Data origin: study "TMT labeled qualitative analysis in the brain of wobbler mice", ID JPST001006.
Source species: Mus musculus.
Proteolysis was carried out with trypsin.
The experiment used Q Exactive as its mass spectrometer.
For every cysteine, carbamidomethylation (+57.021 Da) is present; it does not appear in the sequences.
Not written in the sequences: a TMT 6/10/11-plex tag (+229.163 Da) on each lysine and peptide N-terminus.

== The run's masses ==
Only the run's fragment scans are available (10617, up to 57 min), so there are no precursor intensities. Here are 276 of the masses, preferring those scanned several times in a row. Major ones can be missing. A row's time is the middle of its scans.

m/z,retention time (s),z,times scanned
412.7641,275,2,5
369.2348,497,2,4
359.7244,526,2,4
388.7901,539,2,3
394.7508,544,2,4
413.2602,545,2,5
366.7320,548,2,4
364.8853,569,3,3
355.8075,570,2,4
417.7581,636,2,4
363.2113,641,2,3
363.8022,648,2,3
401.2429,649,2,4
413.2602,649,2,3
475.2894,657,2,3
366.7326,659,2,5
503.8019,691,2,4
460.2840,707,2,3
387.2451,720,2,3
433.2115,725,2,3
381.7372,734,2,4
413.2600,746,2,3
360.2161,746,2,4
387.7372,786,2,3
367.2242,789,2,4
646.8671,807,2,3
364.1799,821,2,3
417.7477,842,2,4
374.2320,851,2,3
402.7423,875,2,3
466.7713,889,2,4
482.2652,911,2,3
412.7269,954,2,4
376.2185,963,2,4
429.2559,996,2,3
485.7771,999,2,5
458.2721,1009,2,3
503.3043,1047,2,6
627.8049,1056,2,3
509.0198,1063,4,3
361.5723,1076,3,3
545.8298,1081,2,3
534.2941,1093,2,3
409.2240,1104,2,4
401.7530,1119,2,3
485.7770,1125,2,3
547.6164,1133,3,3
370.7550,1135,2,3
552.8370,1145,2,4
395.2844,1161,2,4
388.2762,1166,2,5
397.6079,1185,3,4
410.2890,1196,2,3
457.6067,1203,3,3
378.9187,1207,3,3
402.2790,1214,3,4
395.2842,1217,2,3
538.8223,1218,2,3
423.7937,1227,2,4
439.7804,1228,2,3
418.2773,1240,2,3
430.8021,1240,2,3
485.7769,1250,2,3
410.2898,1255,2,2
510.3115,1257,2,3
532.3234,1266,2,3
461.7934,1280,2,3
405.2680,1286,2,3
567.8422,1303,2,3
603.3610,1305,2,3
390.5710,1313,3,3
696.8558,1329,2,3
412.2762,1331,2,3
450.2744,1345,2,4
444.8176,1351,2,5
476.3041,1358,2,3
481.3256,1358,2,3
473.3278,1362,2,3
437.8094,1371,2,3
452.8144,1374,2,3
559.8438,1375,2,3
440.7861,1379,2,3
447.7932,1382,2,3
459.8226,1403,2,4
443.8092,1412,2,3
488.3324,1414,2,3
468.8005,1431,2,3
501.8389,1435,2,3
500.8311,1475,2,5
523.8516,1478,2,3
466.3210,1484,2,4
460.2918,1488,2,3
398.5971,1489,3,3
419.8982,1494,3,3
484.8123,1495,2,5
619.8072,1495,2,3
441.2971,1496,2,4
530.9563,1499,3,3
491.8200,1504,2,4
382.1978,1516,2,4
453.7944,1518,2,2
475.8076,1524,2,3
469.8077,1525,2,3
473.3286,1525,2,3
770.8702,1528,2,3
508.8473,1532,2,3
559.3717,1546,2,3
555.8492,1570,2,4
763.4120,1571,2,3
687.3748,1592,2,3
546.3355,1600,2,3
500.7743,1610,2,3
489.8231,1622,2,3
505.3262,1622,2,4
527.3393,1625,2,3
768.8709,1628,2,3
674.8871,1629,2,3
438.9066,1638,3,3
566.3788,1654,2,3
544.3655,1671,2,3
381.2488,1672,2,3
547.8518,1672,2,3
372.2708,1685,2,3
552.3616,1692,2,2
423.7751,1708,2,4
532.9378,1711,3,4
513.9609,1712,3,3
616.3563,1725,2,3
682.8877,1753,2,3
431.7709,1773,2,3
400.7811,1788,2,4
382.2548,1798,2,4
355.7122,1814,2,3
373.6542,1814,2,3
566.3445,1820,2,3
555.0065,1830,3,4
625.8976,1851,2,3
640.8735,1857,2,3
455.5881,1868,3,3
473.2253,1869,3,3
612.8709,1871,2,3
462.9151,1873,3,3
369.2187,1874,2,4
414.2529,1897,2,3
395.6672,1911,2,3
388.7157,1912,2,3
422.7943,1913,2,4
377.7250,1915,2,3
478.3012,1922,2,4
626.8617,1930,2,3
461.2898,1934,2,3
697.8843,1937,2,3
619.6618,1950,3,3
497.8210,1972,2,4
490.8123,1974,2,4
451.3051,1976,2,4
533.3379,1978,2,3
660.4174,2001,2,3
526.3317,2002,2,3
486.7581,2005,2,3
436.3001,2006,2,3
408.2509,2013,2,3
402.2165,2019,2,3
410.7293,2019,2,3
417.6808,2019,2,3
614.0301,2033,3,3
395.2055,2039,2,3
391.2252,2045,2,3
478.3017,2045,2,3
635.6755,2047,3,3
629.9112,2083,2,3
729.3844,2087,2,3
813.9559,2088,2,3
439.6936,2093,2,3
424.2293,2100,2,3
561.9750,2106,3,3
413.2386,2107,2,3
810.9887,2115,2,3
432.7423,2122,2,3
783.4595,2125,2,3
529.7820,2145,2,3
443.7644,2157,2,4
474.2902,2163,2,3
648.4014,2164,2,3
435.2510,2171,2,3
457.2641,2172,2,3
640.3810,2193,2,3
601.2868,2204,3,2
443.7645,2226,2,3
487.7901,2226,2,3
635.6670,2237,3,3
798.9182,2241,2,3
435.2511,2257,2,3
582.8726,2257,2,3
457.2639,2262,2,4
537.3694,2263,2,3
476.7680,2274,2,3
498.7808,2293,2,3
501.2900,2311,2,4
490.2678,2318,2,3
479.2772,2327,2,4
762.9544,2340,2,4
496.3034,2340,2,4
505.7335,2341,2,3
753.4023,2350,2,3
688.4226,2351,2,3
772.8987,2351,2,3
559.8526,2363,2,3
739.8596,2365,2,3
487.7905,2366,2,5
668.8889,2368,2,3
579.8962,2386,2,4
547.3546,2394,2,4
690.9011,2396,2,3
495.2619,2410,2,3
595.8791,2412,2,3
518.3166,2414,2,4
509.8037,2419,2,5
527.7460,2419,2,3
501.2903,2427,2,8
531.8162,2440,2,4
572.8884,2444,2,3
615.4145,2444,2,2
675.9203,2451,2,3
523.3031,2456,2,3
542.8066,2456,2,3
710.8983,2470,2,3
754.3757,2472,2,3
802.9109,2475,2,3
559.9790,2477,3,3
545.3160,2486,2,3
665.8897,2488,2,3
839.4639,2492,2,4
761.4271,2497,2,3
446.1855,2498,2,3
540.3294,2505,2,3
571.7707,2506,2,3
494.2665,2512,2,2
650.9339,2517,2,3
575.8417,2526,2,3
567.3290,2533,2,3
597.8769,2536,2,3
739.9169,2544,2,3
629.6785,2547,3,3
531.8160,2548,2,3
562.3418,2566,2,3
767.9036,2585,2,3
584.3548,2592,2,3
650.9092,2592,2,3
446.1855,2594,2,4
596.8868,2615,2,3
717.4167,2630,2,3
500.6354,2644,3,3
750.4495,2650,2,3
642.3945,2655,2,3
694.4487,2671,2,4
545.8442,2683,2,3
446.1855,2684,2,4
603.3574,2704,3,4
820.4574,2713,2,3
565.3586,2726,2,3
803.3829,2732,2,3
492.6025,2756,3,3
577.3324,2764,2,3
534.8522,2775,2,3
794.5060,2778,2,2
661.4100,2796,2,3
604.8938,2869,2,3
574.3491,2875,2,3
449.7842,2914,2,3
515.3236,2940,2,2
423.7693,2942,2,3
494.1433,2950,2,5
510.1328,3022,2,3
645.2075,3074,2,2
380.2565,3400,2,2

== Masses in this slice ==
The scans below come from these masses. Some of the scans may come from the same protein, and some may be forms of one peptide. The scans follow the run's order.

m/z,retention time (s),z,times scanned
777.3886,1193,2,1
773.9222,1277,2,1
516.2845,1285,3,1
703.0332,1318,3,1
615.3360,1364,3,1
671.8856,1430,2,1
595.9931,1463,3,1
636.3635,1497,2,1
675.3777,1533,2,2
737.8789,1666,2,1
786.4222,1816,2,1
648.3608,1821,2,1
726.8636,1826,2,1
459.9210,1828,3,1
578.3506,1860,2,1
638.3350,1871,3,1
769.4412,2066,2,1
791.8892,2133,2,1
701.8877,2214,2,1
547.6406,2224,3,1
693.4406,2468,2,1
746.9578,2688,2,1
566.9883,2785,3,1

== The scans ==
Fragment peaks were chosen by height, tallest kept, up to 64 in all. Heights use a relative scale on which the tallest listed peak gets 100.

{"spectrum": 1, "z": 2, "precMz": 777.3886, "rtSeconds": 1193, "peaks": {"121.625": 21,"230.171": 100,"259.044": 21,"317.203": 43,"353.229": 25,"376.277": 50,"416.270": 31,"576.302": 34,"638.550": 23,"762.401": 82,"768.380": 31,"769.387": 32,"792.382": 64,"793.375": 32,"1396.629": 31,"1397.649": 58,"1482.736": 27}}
Ion assignments:
- 376.277: y(1)
- 762.401: y(4)
- 317.203: b(1)
- 416.270: b(2)
- 576.302: b(3)
- 792.382: b(5)
- 768.380: precursor-18^2+
- 230.171: cleaved tag
Match: SVCSEPCEK (0.99)
Source protein: Metabotropic glutamate receptor 5 (Grm5, Q3UVX5)

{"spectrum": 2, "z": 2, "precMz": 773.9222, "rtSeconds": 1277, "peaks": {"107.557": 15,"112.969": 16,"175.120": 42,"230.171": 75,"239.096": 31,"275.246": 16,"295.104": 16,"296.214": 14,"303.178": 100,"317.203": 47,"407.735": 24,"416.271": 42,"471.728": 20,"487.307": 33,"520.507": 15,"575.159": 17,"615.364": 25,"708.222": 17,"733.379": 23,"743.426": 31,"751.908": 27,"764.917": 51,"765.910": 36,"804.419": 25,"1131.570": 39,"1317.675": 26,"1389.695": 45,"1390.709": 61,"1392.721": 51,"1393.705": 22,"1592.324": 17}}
Ion assignments:
- 175.120: y(1)
- 303.178: y(2)
- 733.379: y(6)
- 804.419: y(7)
- 1131.570: y(10)
- 317.203: b(1)
- 416.271: b(2)
- 487.307: b(3)
- 615.364: b(4)
- 743.426: b(5)
- 764.917: precursor-18^2+
- 230.171: cleaved tag
Match: SVAQQASLTEQR (0.99)
Source protein: Rap1 GTPase-GDP dissociation stimulator 1 (Rap1gds1, E9Q912)

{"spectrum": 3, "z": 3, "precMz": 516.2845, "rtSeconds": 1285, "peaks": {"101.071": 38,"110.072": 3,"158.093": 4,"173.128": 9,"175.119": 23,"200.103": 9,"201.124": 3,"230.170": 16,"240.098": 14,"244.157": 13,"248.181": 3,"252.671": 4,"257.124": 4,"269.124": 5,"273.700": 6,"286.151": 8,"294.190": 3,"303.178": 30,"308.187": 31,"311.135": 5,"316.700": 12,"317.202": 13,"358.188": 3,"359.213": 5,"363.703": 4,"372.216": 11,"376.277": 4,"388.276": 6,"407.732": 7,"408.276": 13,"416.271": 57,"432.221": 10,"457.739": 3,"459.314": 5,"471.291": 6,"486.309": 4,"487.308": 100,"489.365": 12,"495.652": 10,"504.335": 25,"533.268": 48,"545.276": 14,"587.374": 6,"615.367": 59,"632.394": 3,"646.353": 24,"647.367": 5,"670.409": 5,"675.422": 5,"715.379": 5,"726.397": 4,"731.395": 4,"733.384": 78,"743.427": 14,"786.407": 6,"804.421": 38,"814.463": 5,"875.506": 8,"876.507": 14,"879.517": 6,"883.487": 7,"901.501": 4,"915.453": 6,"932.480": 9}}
Same neutral mass as scan 2, in a different charge state and at about the same time. Recurring here: scan 2's b(2), b(3), b(4), b(5), y(1), y(2), y(6) and y(7).
Ion assignments:
- 175.119: y(1)
- 303.178: y(2)
- 432.221: y(3)
- 533.268: y(4)
- 646.353: y(5)
- 733.384: y(6)
- 804.421: y(7)
- 932.480: y(8)
- 317.202: b(1)
- 416.271: b(2)
- 487.308: b(3)
- 615.367: b(4)
- 743.427: b(5)
- 814.463: b(6)
- 901.501: b(7)
- 158.093: y(1)-17
- 286.151: y(2)-17
- 715.379: y(6)-18
- 358.188: y(6)-18^2+
- 786.407: y(7)-18
- 915.453: y(8)-17
- 457.739: y(8)-18^2+
- 726.397: b(5)-17
- 883.487: b(7)-18
- 388.276: a(2)
- 459.314: a(3)
- 587.374: a(4)
- 173.128: internal SL-28
- 200.103: internal AQ
- 201.124: internal SL
- 257.124: internal QQ
- 101.071: imm Q
- 230.170: cleaved tag
Match: SVAQQASLTEQR (0.99)
Source protein: Rap1 GTPase-GDP dissociation stimulator 1 (Rap1gds1, E9Q912)

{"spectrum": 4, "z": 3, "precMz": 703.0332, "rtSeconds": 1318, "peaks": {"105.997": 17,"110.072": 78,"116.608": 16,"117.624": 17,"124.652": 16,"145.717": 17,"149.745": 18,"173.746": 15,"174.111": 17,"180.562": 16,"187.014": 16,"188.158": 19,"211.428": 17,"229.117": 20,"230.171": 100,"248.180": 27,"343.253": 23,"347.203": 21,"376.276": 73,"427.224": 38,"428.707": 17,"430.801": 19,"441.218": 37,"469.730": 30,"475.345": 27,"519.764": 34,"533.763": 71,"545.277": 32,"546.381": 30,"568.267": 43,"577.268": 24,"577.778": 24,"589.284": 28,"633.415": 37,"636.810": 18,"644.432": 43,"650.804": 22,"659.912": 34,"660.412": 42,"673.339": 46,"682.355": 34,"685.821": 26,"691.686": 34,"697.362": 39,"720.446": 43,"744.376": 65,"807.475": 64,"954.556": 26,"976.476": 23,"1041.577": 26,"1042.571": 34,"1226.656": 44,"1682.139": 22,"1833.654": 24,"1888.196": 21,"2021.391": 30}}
Ion assignments:
- 376.276: y(1)
- 475.345: y(2)
- 546.381: y(3)
- 633.415: y(4)
- 720.446: y(5)
- 807.475: y(6)
- 954.556: y(7)
- 1041.577: y(8)
- 1226.656: y(10)
- 682.355: y(11)^2+
- 545.277: b(3)
- 673.339: b(4)
- 744.376: b(5)
- 441.218: b(6)^2+
- 469.730: b(7)^2+
- 533.763: b(8)^2+
- 577.268: b(9)^2+
- 650.804: b(10)^2+
- 568.267: b(9)-18^2+
- 685.821: b(11)-17^2+
- 697.362: precursor-17^3+
- 110.072: imm H
- 230.171: cleaved tag
- 1042.571: y(8) 13C
Match: EADQAHGQSFSSSAVK (0.99)
Source protein: Transmembrane protein 201 (Tmem201, A2A8U2)

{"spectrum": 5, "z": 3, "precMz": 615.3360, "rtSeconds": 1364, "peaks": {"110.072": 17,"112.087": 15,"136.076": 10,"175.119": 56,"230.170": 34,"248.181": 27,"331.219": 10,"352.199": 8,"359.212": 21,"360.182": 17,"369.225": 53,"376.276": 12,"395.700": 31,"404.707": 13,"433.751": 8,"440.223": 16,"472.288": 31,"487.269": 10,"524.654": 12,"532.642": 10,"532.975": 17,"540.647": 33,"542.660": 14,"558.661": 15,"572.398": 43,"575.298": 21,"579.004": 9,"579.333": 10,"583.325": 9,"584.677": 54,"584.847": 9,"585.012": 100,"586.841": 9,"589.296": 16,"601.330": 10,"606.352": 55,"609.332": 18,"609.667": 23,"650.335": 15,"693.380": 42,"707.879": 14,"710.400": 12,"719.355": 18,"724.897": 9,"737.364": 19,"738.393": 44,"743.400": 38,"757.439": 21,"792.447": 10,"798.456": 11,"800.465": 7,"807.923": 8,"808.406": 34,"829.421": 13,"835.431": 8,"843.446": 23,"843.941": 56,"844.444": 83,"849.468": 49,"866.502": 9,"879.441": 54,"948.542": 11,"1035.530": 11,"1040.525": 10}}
Ion assignments:
- 175.119: y(1)
- 369.225: y(3)
- 710.400: y(6)
- 866.502: y(8)
- 433.751: y(8)^2+
- 707.879: y(14)^2+
- 743.400: y(15)^2+
- 359.212: b(1)
- 487.269: b(3)
- 650.335: b(4)
- 737.364: b(5)
- 808.406: b(6)
- 879.441: b(7)
- 1035.530: b(9)
- 738.393: b(13)^2+
- 352.199: y(3)-17
- 693.380: y(6)-17
- 792.447: y(7)-17
- 849.468: y(8)-17
- 948.542: y(9)-17
- 719.355: b(5)-18
- 331.219: a(1)
- 609.332: precursor-18^3+
- 609.667: precursor-17^3+
- 112.087: imm R-17
- 136.076: imm Y
- 230.170: cleaved tag
Match: EAGYSAAVGVGQRPPR (0.99)
Source protein: IQ motif and SEC7 domain-containing protein 2 (Iqsec2, Q5DU25)

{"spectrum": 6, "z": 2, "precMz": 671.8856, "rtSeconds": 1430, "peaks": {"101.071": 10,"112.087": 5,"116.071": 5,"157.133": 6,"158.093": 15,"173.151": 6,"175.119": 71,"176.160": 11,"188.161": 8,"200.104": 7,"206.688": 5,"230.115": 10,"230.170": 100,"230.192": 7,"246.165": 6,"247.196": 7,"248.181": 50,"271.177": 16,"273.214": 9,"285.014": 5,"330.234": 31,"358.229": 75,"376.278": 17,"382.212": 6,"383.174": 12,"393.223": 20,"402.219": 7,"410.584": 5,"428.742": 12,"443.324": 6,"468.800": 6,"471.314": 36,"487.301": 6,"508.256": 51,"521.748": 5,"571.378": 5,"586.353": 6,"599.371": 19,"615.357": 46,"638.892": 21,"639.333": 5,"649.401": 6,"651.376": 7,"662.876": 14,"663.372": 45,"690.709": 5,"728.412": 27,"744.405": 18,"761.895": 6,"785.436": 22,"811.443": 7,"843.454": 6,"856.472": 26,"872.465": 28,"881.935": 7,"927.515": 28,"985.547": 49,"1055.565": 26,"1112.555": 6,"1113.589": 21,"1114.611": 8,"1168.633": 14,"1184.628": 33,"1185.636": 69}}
Ion assignments:
- 175.119: y(1)
- 487.301: y(4)
- 615.357: y(6)
- 744.405: y(7)
- 872.465: y(8)
- 985.547: y(9)
- 358.229: b(1)
- 471.314: b(2)
- 599.371: b(3)
- 728.412: b(4)
- 785.436: b(5)
- 856.472: b(6)
- 927.515: b(7)
- 1055.565: b(8)
- 1168.633: b(9)
- 158.093: y(1)-17
- 271.177: y(2)-17
- 330.234: a(1)
- 443.324: a(2)
- 571.378: a(3)
- 662.876: precursor-18^2+
- 663.372: precursor-17^2+
- 200.104: internal AQ
- 101.071: imm Q
- 112.087: imm R-17
- 230.170: cleaved tag
Match: QLQEGAAQLR (0.99)
Source protein: Spectrin beta chain (Sptbn4, Q8VIE5)

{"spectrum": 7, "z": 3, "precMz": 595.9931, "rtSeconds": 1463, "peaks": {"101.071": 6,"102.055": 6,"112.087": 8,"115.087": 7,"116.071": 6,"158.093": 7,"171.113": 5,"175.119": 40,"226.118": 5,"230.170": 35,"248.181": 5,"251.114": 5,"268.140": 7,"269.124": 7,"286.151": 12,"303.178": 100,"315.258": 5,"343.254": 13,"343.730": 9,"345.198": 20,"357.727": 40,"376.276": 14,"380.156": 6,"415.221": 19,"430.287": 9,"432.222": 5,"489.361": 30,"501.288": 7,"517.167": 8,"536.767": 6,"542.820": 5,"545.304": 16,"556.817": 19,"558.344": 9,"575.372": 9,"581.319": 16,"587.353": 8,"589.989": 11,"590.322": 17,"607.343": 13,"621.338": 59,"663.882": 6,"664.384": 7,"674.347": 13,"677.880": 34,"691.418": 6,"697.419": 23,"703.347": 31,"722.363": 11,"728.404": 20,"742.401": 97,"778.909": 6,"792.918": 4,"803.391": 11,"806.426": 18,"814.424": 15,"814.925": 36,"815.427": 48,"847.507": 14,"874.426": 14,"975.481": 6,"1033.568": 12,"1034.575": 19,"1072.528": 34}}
Ion assignments:
- 175.119: y(1)
- 303.178: y(2)
- 432.222: y(3)
- 545.304: y(4)
- 674.347: y(5)
- 803.391: y(6)
- 874.426: y(7)
- 975.481: y(8)
- 1072.528: y(9)
- 536.767: y(9)^2+
- 722.363: y(12)^2+
- 343.254: b(1)
- 430.287: b(2)
- 558.344: b(3)
- 357.727: b(4)^2+
- 556.817: b(8)^2+
- 621.338: b(9)^2+
- 677.880: b(10)^2+
- 742.401: b(11)^2+
- 806.426: b(12)^2+
- 158.093: y(1)-17
- 286.151: y(2)-17
- 697.419: b(4)-17
- 315.258: a(1)
- 589.989: precursor-18^3+
- 590.322: precursor-17^3+
- 101.071: imm Q
- 102.055: imm E
- 112.087: imm R-17
- 230.170: cleaved tag
Match: LSQRPTAEELEQR (0.99)
Source protein: Phosphatase and actin regulator 1 (Phactr1, Q2M3X8) (or a close relative)

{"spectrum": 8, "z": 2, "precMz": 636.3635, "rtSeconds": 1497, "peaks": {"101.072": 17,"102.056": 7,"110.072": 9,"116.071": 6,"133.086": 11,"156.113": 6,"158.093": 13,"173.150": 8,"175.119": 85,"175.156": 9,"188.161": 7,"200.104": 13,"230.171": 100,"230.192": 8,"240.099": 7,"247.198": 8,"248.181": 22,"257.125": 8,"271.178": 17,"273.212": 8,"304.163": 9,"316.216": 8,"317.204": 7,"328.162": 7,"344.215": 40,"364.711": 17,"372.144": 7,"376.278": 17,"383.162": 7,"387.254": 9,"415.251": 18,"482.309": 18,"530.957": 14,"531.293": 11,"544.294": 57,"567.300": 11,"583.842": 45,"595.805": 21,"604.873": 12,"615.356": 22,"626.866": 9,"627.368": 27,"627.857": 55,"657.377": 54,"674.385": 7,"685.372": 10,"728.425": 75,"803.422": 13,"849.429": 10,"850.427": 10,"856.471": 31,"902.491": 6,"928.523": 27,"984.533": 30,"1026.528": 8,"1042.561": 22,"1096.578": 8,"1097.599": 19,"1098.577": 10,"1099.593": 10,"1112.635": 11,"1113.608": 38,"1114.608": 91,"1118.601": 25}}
Ion assignments:
- 175.119: y(1)
- 615.356: y(5)
- 928.523: y(8)
- 344.215: b(1)
- 415.251: b(2)
- 544.294: b(3)
- 657.377: b(4)
- 856.471: b(6)
- 984.533: b(7)
- 158.093: y(1)-17
- 271.178: y(2)-17
- 316.216: a(1)
- 387.254: a(2)
- 627.368: precursor-18^2+
- 627.857: precursor-17^2+
- 200.104: internal AQ
- 257.125: internal QQ
- 328.162: internal AQQ
- 101.072: imm Q
- 102.056: imm E
- 230.171: cleaved tag
Match: NAEIAQQLR (0.99)
Source protein: Mitochondrial inner membrane protein OXA1L (Oxa1l, Q8BGA9)

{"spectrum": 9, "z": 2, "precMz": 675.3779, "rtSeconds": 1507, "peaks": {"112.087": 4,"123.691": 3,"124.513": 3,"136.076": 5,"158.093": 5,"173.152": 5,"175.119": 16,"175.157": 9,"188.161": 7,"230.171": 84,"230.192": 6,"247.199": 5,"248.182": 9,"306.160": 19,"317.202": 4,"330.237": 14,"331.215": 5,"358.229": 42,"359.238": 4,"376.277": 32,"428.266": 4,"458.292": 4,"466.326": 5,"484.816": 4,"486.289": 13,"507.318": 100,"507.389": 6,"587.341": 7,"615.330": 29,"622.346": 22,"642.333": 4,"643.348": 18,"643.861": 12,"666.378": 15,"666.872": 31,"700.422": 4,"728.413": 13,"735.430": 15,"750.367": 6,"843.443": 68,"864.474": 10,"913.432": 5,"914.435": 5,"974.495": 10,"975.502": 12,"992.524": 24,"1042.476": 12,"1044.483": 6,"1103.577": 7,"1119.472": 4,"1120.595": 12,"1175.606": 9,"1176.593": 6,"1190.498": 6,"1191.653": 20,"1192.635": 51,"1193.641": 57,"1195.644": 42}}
Ion assignments:
- 376.277: y(1)
- 507.318: y(2)
- 622.346: y(3)
- 735.430: y(4)
- 864.474: y(5)
- 992.524: y(6)
- 358.229: b(1)
- 486.289: b(2)
- 615.330: b(3)
- 728.413: b(4)
- 843.443: b(5)
- 975.502: y(6)-17
- 330.237: a(1)
- 458.292: a(2)
- 587.341: a(3)
- 700.422: a(4)
- 666.378: precursor-18^2+
- 666.872: precursor-17^2+
- 230.171: cleaved tag
Match: QQEIDMK (0.99)
Source protein: Unconventional myosin-VI (Myo6, Q64331)

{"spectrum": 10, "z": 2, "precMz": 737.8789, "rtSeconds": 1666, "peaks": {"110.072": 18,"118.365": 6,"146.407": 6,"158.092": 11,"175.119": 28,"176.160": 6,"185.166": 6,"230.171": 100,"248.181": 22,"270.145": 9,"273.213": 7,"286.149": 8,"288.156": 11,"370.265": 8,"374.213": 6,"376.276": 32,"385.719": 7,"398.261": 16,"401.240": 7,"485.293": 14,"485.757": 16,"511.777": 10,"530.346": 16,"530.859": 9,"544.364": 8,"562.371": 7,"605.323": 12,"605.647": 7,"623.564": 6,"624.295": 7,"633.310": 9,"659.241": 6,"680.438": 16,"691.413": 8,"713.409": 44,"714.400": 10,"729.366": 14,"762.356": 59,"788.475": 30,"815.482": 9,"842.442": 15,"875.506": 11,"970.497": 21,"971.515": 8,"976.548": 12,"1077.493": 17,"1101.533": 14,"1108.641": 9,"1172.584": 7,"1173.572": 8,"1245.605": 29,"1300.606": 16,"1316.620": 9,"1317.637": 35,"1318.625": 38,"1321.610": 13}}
Ion assignments:
- 175.119: y(1)
- 374.213: y(4)
- 633.310: y(7)
- 762.356: y(8)
- 1077.493: y(11)
- 398.261: b(2)
- 485.293: b(3)
- 713.409: b(5)
- 842.442: b(6)
- 970.497: b(8)
- 1101.533: b(9)
- 1172.584: b(10)
- 158.092: y(1)-17
- 286.149: y(3)-17
- 370.265: a(2)
- 729.366: precursor-17^2+
- 230.171: cleaved tag
Match: PASLDEGAMAGAR (0.99)
Source protein: IQ motif and SEC7 domain-containing protein 2 (Iqsec2, Q5DU25)

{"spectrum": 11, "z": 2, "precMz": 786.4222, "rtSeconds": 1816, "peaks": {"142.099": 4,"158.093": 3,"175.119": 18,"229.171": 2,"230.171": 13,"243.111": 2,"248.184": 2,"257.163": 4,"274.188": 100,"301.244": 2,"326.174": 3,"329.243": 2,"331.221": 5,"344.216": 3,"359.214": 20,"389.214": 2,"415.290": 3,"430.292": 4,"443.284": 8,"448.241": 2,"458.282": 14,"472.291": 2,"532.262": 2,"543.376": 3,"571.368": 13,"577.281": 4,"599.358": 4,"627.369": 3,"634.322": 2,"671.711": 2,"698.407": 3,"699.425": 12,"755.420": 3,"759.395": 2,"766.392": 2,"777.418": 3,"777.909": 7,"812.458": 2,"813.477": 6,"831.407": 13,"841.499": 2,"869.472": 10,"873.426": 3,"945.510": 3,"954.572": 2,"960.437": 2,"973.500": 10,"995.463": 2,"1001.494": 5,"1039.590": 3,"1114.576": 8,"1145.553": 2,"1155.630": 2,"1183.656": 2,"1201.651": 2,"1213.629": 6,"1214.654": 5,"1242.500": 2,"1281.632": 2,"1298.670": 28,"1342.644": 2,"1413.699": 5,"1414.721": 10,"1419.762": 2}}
Ion assignments:
- 175.119: y(1)
- 274.188: y(2)
- 389.214: y(3)
- 599.358: y(5)
- 759.395: y(6)
- 873.426: y(7)
- 1001.494: y(8)
- 1114.576: y(9)
- 1213.629: y(10)
- 359.214: b(1)
- 458.282: b(2)
- 571.368: b(3)
- 699.425: b(4)
- 813.477: b(5)
- 973.500: b(6)
- 1183.656: b(8)
- 1298.670: b(9)
- 158.093: y(1)-17
- 257.163: y(2)-17
- 1281.632: b(9)-17
- 331.221: a(1)
- 430.292: a(2)
- 543.376: a(3)
- 945.510: a(6)
- 777.418: precursor-18^2+
- 777.909: precursor-17^2+
- 243.111: internal QN
- 326.174: internal PID
- 230.171: cleaved tag
Match: EVIQNCPIDVR (0.99)
Source protein: Actin-related protein 3 (Actr3, Q99JY9)

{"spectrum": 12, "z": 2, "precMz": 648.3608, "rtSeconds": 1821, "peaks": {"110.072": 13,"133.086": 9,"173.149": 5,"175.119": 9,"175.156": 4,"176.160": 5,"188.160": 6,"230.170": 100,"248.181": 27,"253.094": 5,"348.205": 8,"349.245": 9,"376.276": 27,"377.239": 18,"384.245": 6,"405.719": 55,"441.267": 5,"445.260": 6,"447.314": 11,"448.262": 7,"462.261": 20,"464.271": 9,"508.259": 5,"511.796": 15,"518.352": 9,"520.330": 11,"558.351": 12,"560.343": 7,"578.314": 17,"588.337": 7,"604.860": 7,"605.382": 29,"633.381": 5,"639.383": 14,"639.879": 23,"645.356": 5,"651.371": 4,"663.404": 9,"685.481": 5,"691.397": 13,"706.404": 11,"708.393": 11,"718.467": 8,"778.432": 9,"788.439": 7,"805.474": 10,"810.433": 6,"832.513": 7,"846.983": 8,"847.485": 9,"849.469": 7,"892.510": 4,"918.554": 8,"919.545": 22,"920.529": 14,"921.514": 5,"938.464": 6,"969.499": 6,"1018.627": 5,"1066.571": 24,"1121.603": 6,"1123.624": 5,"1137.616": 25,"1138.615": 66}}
Ion assignments: no assignments
Match: unidentified
Part of the spectrum fits: FSNISAAK/2 at m/z 648.39, with y(1) 376.276, y(2) 447.314, b(2) 464.271, y(3) 518.352, b(3) 578.314, y(4) 605.382, b(4) 691.397, y(5) 718.467, b(5) 778.432, y(6) 832.513, b(6) 849.469, y(7) 919.545

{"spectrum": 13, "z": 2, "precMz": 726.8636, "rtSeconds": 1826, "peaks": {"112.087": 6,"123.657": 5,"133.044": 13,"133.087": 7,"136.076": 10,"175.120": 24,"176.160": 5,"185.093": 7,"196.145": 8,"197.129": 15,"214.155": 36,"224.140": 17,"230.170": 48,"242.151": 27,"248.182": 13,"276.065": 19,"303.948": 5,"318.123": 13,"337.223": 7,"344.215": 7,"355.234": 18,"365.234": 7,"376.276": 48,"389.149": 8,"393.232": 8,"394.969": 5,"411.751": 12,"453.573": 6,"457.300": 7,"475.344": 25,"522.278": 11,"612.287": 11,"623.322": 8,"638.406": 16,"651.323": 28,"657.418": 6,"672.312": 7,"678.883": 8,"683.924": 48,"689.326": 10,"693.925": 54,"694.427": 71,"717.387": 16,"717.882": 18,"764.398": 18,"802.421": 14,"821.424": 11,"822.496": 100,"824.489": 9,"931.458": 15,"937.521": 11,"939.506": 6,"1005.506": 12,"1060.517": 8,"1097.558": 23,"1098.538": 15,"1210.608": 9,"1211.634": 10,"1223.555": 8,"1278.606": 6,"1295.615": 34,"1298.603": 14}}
Ion assignments:
- 175.120: y(1)
- 802.421: y(7)
- 931.458: y(8)
- 1060.517: y(9)
- 393.232: b(1)
- 522.278: b(2)
- 651.323: b(3)
- 764.398: b(4)
- 821.424: b(5)
- 1005.506: b(7)
- 1278.606: b(9)
- 318.123: y(2)-17
- 672.312: y(6)-17
- 365.234: a(1)
- 623.322: a(3)
- 112.087: imm R-17
- 133.044: imm C(cam)
- 136.076: imm Y
- 230.170: cleaved tag
Match: YEEIGPSICR (0.90)
Source protein: Actin-related protein 3 (Actr3, Q99JY9)

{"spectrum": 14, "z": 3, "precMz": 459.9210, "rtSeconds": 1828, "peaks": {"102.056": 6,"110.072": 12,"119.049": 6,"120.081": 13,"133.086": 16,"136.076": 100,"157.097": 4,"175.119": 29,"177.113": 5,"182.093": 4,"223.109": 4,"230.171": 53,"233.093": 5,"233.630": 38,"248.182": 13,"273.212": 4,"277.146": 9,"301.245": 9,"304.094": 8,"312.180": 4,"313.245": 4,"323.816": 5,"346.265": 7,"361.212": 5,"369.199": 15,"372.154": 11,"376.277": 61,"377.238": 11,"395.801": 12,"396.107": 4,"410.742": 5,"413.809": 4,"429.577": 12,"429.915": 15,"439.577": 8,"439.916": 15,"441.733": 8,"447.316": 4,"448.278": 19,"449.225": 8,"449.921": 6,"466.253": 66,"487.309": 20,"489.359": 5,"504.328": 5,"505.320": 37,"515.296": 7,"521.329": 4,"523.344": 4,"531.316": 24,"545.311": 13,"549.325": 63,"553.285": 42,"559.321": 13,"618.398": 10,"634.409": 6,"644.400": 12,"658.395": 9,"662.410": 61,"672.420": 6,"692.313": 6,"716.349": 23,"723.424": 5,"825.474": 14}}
Ion assignments:
- 175.119: y(1)
- 312.180: y(2)
- 369.199: y(3)
- 466.253: y(4)
- 233.630: y(4)^2+
- 553.285: y(5)
- 277.146: y(5)^2+
- 716.349: y(6)
- 377.238: b(1)
- 448.278: b(2)
- 549.325: b(3)
- 662.410: b(4)
- 825.474: b(5)
- 449.225: y(4)-17
- 531.316: b(3)-18
- 644.400: b(4)-18
- 521.329: a(3)
- 110.072: imm H
- 120.081: imm F
- 136.076: imm Y
- 230.171: cleaved tag
Match: FATLYSPGHR (0.99)
Source protein: Endonuclease domain-containing 1 protein (Endod1, Q8C522)

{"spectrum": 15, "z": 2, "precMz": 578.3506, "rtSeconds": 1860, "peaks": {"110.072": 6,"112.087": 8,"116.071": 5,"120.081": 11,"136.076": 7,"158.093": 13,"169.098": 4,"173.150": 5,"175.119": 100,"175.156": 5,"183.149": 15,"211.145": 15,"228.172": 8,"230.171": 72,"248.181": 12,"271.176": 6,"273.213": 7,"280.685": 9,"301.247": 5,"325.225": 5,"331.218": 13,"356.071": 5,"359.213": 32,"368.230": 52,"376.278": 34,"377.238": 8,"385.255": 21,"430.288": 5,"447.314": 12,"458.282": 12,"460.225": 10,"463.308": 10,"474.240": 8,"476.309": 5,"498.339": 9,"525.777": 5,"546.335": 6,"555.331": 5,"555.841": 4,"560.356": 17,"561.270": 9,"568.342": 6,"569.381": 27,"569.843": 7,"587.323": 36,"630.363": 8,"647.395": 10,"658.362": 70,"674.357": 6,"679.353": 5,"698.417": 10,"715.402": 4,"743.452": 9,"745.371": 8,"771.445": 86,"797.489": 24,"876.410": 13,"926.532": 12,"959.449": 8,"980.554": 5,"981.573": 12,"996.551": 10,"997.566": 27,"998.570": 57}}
Ion assignments:
- 175.119: y(1)
- 385.255: y(3)
- 498.339: y(4)
- 569.381: y(5)
- 698.417: y(6)
- 797.489: y(7)
- 359.213: b(1)
- 458.282: b(2)
- 587.323: b(3)
- 658.362: b(4)
- 771.445: b(5)
- 981.573: b(7)
- 158.093: y(1)-17
- 271.176: y(2)-17
- 368.230: y(3)-17
- 331.218: a(1)
- 430.288: a(2)
- 630.363: a(4)
- 743.452: a(5)
- 569.843: precursor-17^2+
- 183.149: internal IP-28
- 211.145: internal IP
- 112.087: imm R-17
- 230.171: cleaved tag
Match: EVEAIPLR (0.99)
Source protein: Metalloreductase STEAP3 (Steap3, Q8CI59)

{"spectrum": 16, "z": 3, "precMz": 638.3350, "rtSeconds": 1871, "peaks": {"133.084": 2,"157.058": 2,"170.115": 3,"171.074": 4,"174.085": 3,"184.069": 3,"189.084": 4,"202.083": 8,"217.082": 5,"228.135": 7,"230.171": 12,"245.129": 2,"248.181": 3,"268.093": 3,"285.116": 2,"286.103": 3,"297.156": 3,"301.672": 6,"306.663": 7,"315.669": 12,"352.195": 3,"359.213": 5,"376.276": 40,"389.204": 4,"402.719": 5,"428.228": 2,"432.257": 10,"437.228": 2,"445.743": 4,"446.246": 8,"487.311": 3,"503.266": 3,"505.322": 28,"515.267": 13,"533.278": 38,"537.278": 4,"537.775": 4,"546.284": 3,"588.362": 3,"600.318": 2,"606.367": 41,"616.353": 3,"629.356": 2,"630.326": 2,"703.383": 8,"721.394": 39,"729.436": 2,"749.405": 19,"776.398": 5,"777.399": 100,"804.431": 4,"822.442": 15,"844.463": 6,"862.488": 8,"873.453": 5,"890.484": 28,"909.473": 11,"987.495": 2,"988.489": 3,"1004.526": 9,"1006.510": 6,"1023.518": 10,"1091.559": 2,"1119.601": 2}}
Ion assignments:
- 376.276: y(1)
- 505.322: y(2)
- 606.367: y(3)
- 721.394: y(4)
- 822.442: y(5)
- 909.473: y(6)
- 1023.518: y(7)
- 359.213: b(1)
- 446.246: b(2)
- 533.278: b(3)
- 630.326: b(4)
- 777.399: b(5)
- 890.484: b(6)
- 1004.526: b(7)
- 1091.559: b(8)
- 487.311: y(2)-18
- 588.362: y(3)-18
- 703.383: y(4)-18
- 352.195: y(4)-18^2+
- 804.431: y(5)-18
- 402.719: y(5)-18^2+
- 515.267: b(3)-18
- 987.495: b(7)-17
- 749.405: a(5)
- 862.488: a(6)
- 202.083: internal NS
- 217.082: internal TD
- 228.135: internal IN
- 245.129: internal PF
- 230.171: cleaved tag
- 988.489: b(7)-17 13C
Match: ESSPFINSTDTEK (0.99)
Source protein: Solute carrier family 12 member 5 (Slc12a5, Q91V14)

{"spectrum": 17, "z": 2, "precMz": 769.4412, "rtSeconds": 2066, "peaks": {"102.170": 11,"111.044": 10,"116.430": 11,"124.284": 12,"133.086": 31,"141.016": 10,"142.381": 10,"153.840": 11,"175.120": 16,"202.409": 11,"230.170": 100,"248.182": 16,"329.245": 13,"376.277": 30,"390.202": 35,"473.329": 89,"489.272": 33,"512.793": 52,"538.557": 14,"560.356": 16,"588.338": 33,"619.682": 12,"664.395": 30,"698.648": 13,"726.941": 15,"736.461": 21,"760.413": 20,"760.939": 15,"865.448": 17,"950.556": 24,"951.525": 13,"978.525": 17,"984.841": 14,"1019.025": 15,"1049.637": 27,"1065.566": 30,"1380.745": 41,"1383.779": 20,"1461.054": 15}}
Ion assignments:
- 376.277: y(1)
- 473.329: y(2)
- 950.556: y(7)
- 390.202: b(1)
- 489.272: b(2)
- 588.338: b(3)
- 865.448: b(6)
- 978.525: b(7)
- 1065.566: b(8)
- 760.939: precursor-17^2+
- 230.170: cleaved tag
Match: CVVGGYLSPK (0.99)
Source protein: Mitochondrial dynamics protein MID51 (Mief1, Q8BGV8)

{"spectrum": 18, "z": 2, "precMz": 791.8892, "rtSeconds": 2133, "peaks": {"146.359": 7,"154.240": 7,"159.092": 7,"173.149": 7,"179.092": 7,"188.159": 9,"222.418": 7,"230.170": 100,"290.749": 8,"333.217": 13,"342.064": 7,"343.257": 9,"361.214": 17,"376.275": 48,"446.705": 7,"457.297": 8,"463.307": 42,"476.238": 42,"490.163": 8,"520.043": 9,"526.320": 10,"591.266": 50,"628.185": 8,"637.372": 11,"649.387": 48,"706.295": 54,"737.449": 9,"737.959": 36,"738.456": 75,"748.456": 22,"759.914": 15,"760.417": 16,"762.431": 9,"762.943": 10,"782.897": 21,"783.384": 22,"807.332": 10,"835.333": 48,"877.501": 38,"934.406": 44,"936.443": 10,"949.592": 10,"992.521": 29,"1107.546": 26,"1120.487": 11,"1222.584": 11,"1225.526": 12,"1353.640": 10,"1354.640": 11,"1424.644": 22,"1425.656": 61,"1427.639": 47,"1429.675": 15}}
Ion assignments:
- 376.275: y(1)
- 463.307: y(2)
- 649.387: y(3)
- 748.456: y(4)
- 877.501: y(5)
- 992.521: y(6)
- 1107.546: y(7)
- 1222.584: y(8)
- 361.214: b(1)
- 476.238: b(2)
- 591.266: b(3)
- 706.295: b(4)
- 835.333: b(5)
- 934.406: b(6)
- 1120.487: b(7)
- 333.217: a(1)
- 782.897: precursor-18^2+
- 783.384: precursor-17^2+
- 159.092: imm W
- 230.170: cleaved tag
Match: MDDDEVWSK (0.99)
Source protein: Metabotropic glutamate receptor 5 (Grm5, Q3UVX5)

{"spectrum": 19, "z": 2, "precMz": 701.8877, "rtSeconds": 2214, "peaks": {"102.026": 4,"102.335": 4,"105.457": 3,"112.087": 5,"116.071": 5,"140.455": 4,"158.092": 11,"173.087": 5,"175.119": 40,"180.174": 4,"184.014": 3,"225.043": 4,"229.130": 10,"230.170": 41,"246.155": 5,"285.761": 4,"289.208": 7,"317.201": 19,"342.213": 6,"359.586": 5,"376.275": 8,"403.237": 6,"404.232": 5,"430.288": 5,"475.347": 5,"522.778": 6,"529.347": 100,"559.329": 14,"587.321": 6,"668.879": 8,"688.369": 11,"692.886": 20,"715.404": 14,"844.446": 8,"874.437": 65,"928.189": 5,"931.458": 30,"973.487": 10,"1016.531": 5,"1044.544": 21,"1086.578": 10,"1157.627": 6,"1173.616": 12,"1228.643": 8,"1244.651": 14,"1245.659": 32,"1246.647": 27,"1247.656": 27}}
Ion assignments:
- 175.119: y(1)
- 246.155: y(2)
- 529.347: y(5)
- 715.404: y(7)
- 844.446: y(8)
- 973.487: y(9)
- 1086.578: y(10)
- 317.201: b(1)
- 430.288: b(2)
- 559.329: b(3)
- 688.369: b(4)
- 874.437: b(6)
- 931.458: b(7)
- 1044.544: b(8)
- 1157.627: b(9)
- 1228.643: b(10)
- 158.092: y(1)-17
- 229.130: y(2)-17
- 342.213: y(3)-17
- 289.208: a(1)
- 692.886: precursor-18^2+
- 112.087: imm R-17
- 230.170: cleaved tag
Match: SLEEADGLLAR (0.99)
Source protein: Spectrin beta chain (Sptbn4, Q8VIE5)

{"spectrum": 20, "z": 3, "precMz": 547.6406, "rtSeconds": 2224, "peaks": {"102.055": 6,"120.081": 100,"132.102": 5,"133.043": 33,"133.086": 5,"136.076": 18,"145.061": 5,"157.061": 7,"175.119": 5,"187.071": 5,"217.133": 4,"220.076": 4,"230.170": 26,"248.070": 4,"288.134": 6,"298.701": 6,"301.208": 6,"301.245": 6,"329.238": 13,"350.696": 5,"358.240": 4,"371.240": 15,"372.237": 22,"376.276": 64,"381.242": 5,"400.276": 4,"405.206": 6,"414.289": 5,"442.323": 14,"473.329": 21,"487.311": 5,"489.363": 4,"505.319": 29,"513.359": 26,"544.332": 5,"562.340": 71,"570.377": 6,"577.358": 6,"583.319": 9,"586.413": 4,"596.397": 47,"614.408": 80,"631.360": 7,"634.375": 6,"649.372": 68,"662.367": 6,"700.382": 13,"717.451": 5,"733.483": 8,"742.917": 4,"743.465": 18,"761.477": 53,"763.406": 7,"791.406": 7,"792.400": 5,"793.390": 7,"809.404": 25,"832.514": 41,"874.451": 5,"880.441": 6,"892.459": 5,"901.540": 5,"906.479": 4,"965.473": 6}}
Ion assignments:
- 376.276: y(1)
- 505.319: y(2)
- 562.340: y(3)
- 649.372: y(4)
- 809.404: y(5)
- 405.206: y(5)^2+
- 880.441: y(6)
- 329.238: b(1)
- 442.323: b(2)
- 513.359: b(3)
- 614.408: b(4)
- 761.477: b(5)
- 832.514: b(6)
- 487.311: y(2)-18
- 544.332: y(3)-18
- 631.360: y(4)-18
- 596.397: b(4)-18
- 743.465: b(5)-18
- 301.245: a(1)
- 586.413: a(4)
- 733.483: a(5)
- 145.061: internal SG
- 187.071: internal GE
- 220.076: internal CS-28
- 248.070: internal CS
- 102.055: imm E
- 120.081: imm F
- 133.043: imm C(cam)
- 230.170: cleaved tag
Match: VIATFACSGEK (0.99)
Source protein: 4-trimethylaminobutyraldehyde dehydrogenase (Aldh9a1, Q9JLJ2)

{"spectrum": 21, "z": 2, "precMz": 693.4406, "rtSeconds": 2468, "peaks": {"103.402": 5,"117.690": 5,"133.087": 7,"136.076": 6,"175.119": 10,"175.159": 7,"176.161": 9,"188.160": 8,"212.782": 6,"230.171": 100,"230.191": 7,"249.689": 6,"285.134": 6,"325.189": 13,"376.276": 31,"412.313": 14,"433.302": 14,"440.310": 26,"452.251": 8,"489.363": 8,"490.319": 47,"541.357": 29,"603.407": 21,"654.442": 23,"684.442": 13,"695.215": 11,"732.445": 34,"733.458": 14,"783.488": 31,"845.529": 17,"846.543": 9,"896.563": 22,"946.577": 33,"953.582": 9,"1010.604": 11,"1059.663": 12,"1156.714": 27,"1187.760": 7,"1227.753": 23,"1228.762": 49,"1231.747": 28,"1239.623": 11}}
Ion assignments:
- 376.276: y(1)
- 433.302: y(2)
- 490.319: y(3)
- 603.407: y(4)
- 732.445: y(5)
- 845.529: y(6)
- 946.577: y(7)
- 1059.663: y(8)
- 440.310: b(2)
- 541.357: b(3)
- 654.442: b(4)
- 783.488: b(5)
- 896.563: b(6)
- 953.582: b(7)
- 1010.604: b(8)
- 412.313: a(2)
- 684.442: precursor-18^2+
- 230.171: cleaved tag
Match: PITLELGGK (0.99)
Source protein: 4-trimethylaminobutyraldehyde dehydrogenase (Aldh9a1, Q9JLJ2) (or a close relative)

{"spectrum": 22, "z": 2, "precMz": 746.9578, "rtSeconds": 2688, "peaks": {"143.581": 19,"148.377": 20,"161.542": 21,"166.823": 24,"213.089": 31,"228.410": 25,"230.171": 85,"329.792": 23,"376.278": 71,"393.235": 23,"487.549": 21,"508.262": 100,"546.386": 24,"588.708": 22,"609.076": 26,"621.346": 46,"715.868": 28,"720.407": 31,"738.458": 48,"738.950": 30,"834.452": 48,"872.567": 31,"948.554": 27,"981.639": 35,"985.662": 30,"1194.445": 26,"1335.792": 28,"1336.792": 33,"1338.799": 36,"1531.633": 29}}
Ion assignments:
- 376.278: y(1)
- 546.386: y(3)
- 872.567: y(6)
- 985.662: y(7)
- 393.235: b(1)
- 508.262: b(2)
- 621.346: b(3)
- 720.407: b(4)
- 834.452: b(5)
- 738.458: precursor-17^2+
- 230.171: cleaved tag
Match: YDLVNLAVK (0.99)
Source protein: Metalloreductase STEAP3 (Steap3, Q8CI59)

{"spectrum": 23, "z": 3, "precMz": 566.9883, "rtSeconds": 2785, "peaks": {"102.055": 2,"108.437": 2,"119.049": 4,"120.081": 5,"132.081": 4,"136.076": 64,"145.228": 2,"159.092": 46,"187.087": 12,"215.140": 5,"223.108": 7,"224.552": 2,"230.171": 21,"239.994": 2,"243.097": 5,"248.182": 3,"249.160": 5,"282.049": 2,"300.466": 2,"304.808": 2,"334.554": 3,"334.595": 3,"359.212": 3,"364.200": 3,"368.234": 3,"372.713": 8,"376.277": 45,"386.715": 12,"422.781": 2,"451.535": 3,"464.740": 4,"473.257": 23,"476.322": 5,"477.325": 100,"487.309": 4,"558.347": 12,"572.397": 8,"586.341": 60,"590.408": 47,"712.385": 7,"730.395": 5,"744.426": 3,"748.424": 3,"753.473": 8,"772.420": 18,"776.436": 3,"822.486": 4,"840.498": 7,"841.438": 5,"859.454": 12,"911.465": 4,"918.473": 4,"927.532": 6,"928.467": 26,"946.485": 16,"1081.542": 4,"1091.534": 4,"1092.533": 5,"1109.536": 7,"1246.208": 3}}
Ion assignments:
- 376.277: y(1)
- 477.325: y(2)
- 590.408: y(3)
- 753.473: y(4)
- 840.498: y(5)
- 927.532: y(6)
- 359.212: b(1)
- 473.257: b(2)
- 586.341: b(3)
- 772.420: b(4)
- 859.454: b(5)
- 946.485: b(6)
- 572.397: y(3)-18
- 368.234: y(4)-18^2+
- 841.438: b(5)-18
- 928.467: b(6)-18
- 1091.534: b(7)-18
- 558.347: a(3)
- 744.426: a(4)
- 215.140: internal LT
- 102.055: imm E
- 136.076: imm Y
- 159.092: imm W
- 230.171: cleaved tag
- 1092.533: b(7)-18 13C
Match: ENLWSSYLTK (0.99)
Source protein: Solute carrier family 12 member 5 (Slc12a5, Q91V14)

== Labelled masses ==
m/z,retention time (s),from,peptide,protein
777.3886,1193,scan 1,SVCSEPCEK,Grm5
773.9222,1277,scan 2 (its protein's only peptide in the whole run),SVAQQASLTEQR,Rap1gds1 (rests on one peptide)
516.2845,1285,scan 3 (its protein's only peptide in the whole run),SVAQQASLTEQR,Rap1gds1 (rests on one peptide)
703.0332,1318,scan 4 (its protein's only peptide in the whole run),EADQAHGQSFSSSAVK,Tmem201 (rests on one peptide)
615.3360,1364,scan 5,EAGYSAAVGVGQRPPR,Iqsec2
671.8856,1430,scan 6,QLQEGAAQLR,Sptbn4
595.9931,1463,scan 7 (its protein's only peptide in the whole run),LSQRPTAEELEQR,Phactr1 (or a close relative) (rests on one peptide)
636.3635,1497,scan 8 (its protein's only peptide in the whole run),NAEIAQQLR,Oxa1l (rests on one peptide)
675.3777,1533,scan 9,QQEIDMK,Myo6
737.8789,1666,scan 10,PASLDEGAMAGAR,Iqsec2
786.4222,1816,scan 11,EVIQNCPIDVR,Actr3
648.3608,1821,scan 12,unassigned,-
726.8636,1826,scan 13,YEEIGPSICR,Actr3
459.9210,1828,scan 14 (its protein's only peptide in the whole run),FATLYSPGHR,Endod1 (rests on one peptide)
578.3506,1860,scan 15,EVEAIPLR,Steap3
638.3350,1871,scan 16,ESSPFINSTDTEK,Slc12a5
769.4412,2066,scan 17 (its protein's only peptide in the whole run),CVVGGYLSPK,Mief1 (rests on one peptide)
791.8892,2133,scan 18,MDDDEVWSK,Grm5
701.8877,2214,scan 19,SLEEADGLLAR,Sptbn4
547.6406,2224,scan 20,VIATFACSGEK,Aldh9a1
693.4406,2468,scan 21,PITLELGGK,Aldh9a1 (or a close relative)
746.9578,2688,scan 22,YDLVNLAVK,Steap3
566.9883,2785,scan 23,ENLWSSYLTK,Slc12a5

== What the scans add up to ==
- Scans 1 and 18: 2 peptides of Metabotropic glutamate receptor 5 (Grm5, Q3UVX5). These scans cover residues 493-501 and 508-516 of its 1203 residues.
- Scans 5 and 10: 2 peptides of IQ motif and SEC7 domain-containing protein 2 (Iqsec2, Q5DU25). These scans cover residues 185-200 and 400-412 of its 1478 residues.
- Scans 6 and 19: 2 peptides of Spectrin beta chain (Sptbn4, Q8VIE5). These scans cover residues 1117-1127 and 1889-1898 of its 2561 residues.
- Scans 11 and 13: 2 peptides of Actin-related protein 3 (Actr3, Q99JY9). These scans cover residues 302-312 and 400-409 of its 418 residues.
- Scans 15 and 22: 2 peptides of Metalloreductase STEAP3 (Steap3, Q8CI59). These scans cover residues 200-207 and 331-339 of its 488 residues.
- Scans 16 and 23: 2 peptides of Solute carrier family 12 member 5 (Slc12a5, Q91V14). These scans cover residues 47-59 and 379-388 of its 1138 residues.
- Scans 20 and 21: 2 peptides of 4-trimethylaminobutyraldehyde dehydrogenase (Aldh9a1, Q9JLJ2). These scans cover residues 39-49 and 250-258 of its 494 residues. 1 of the peptides could also come from a close relative.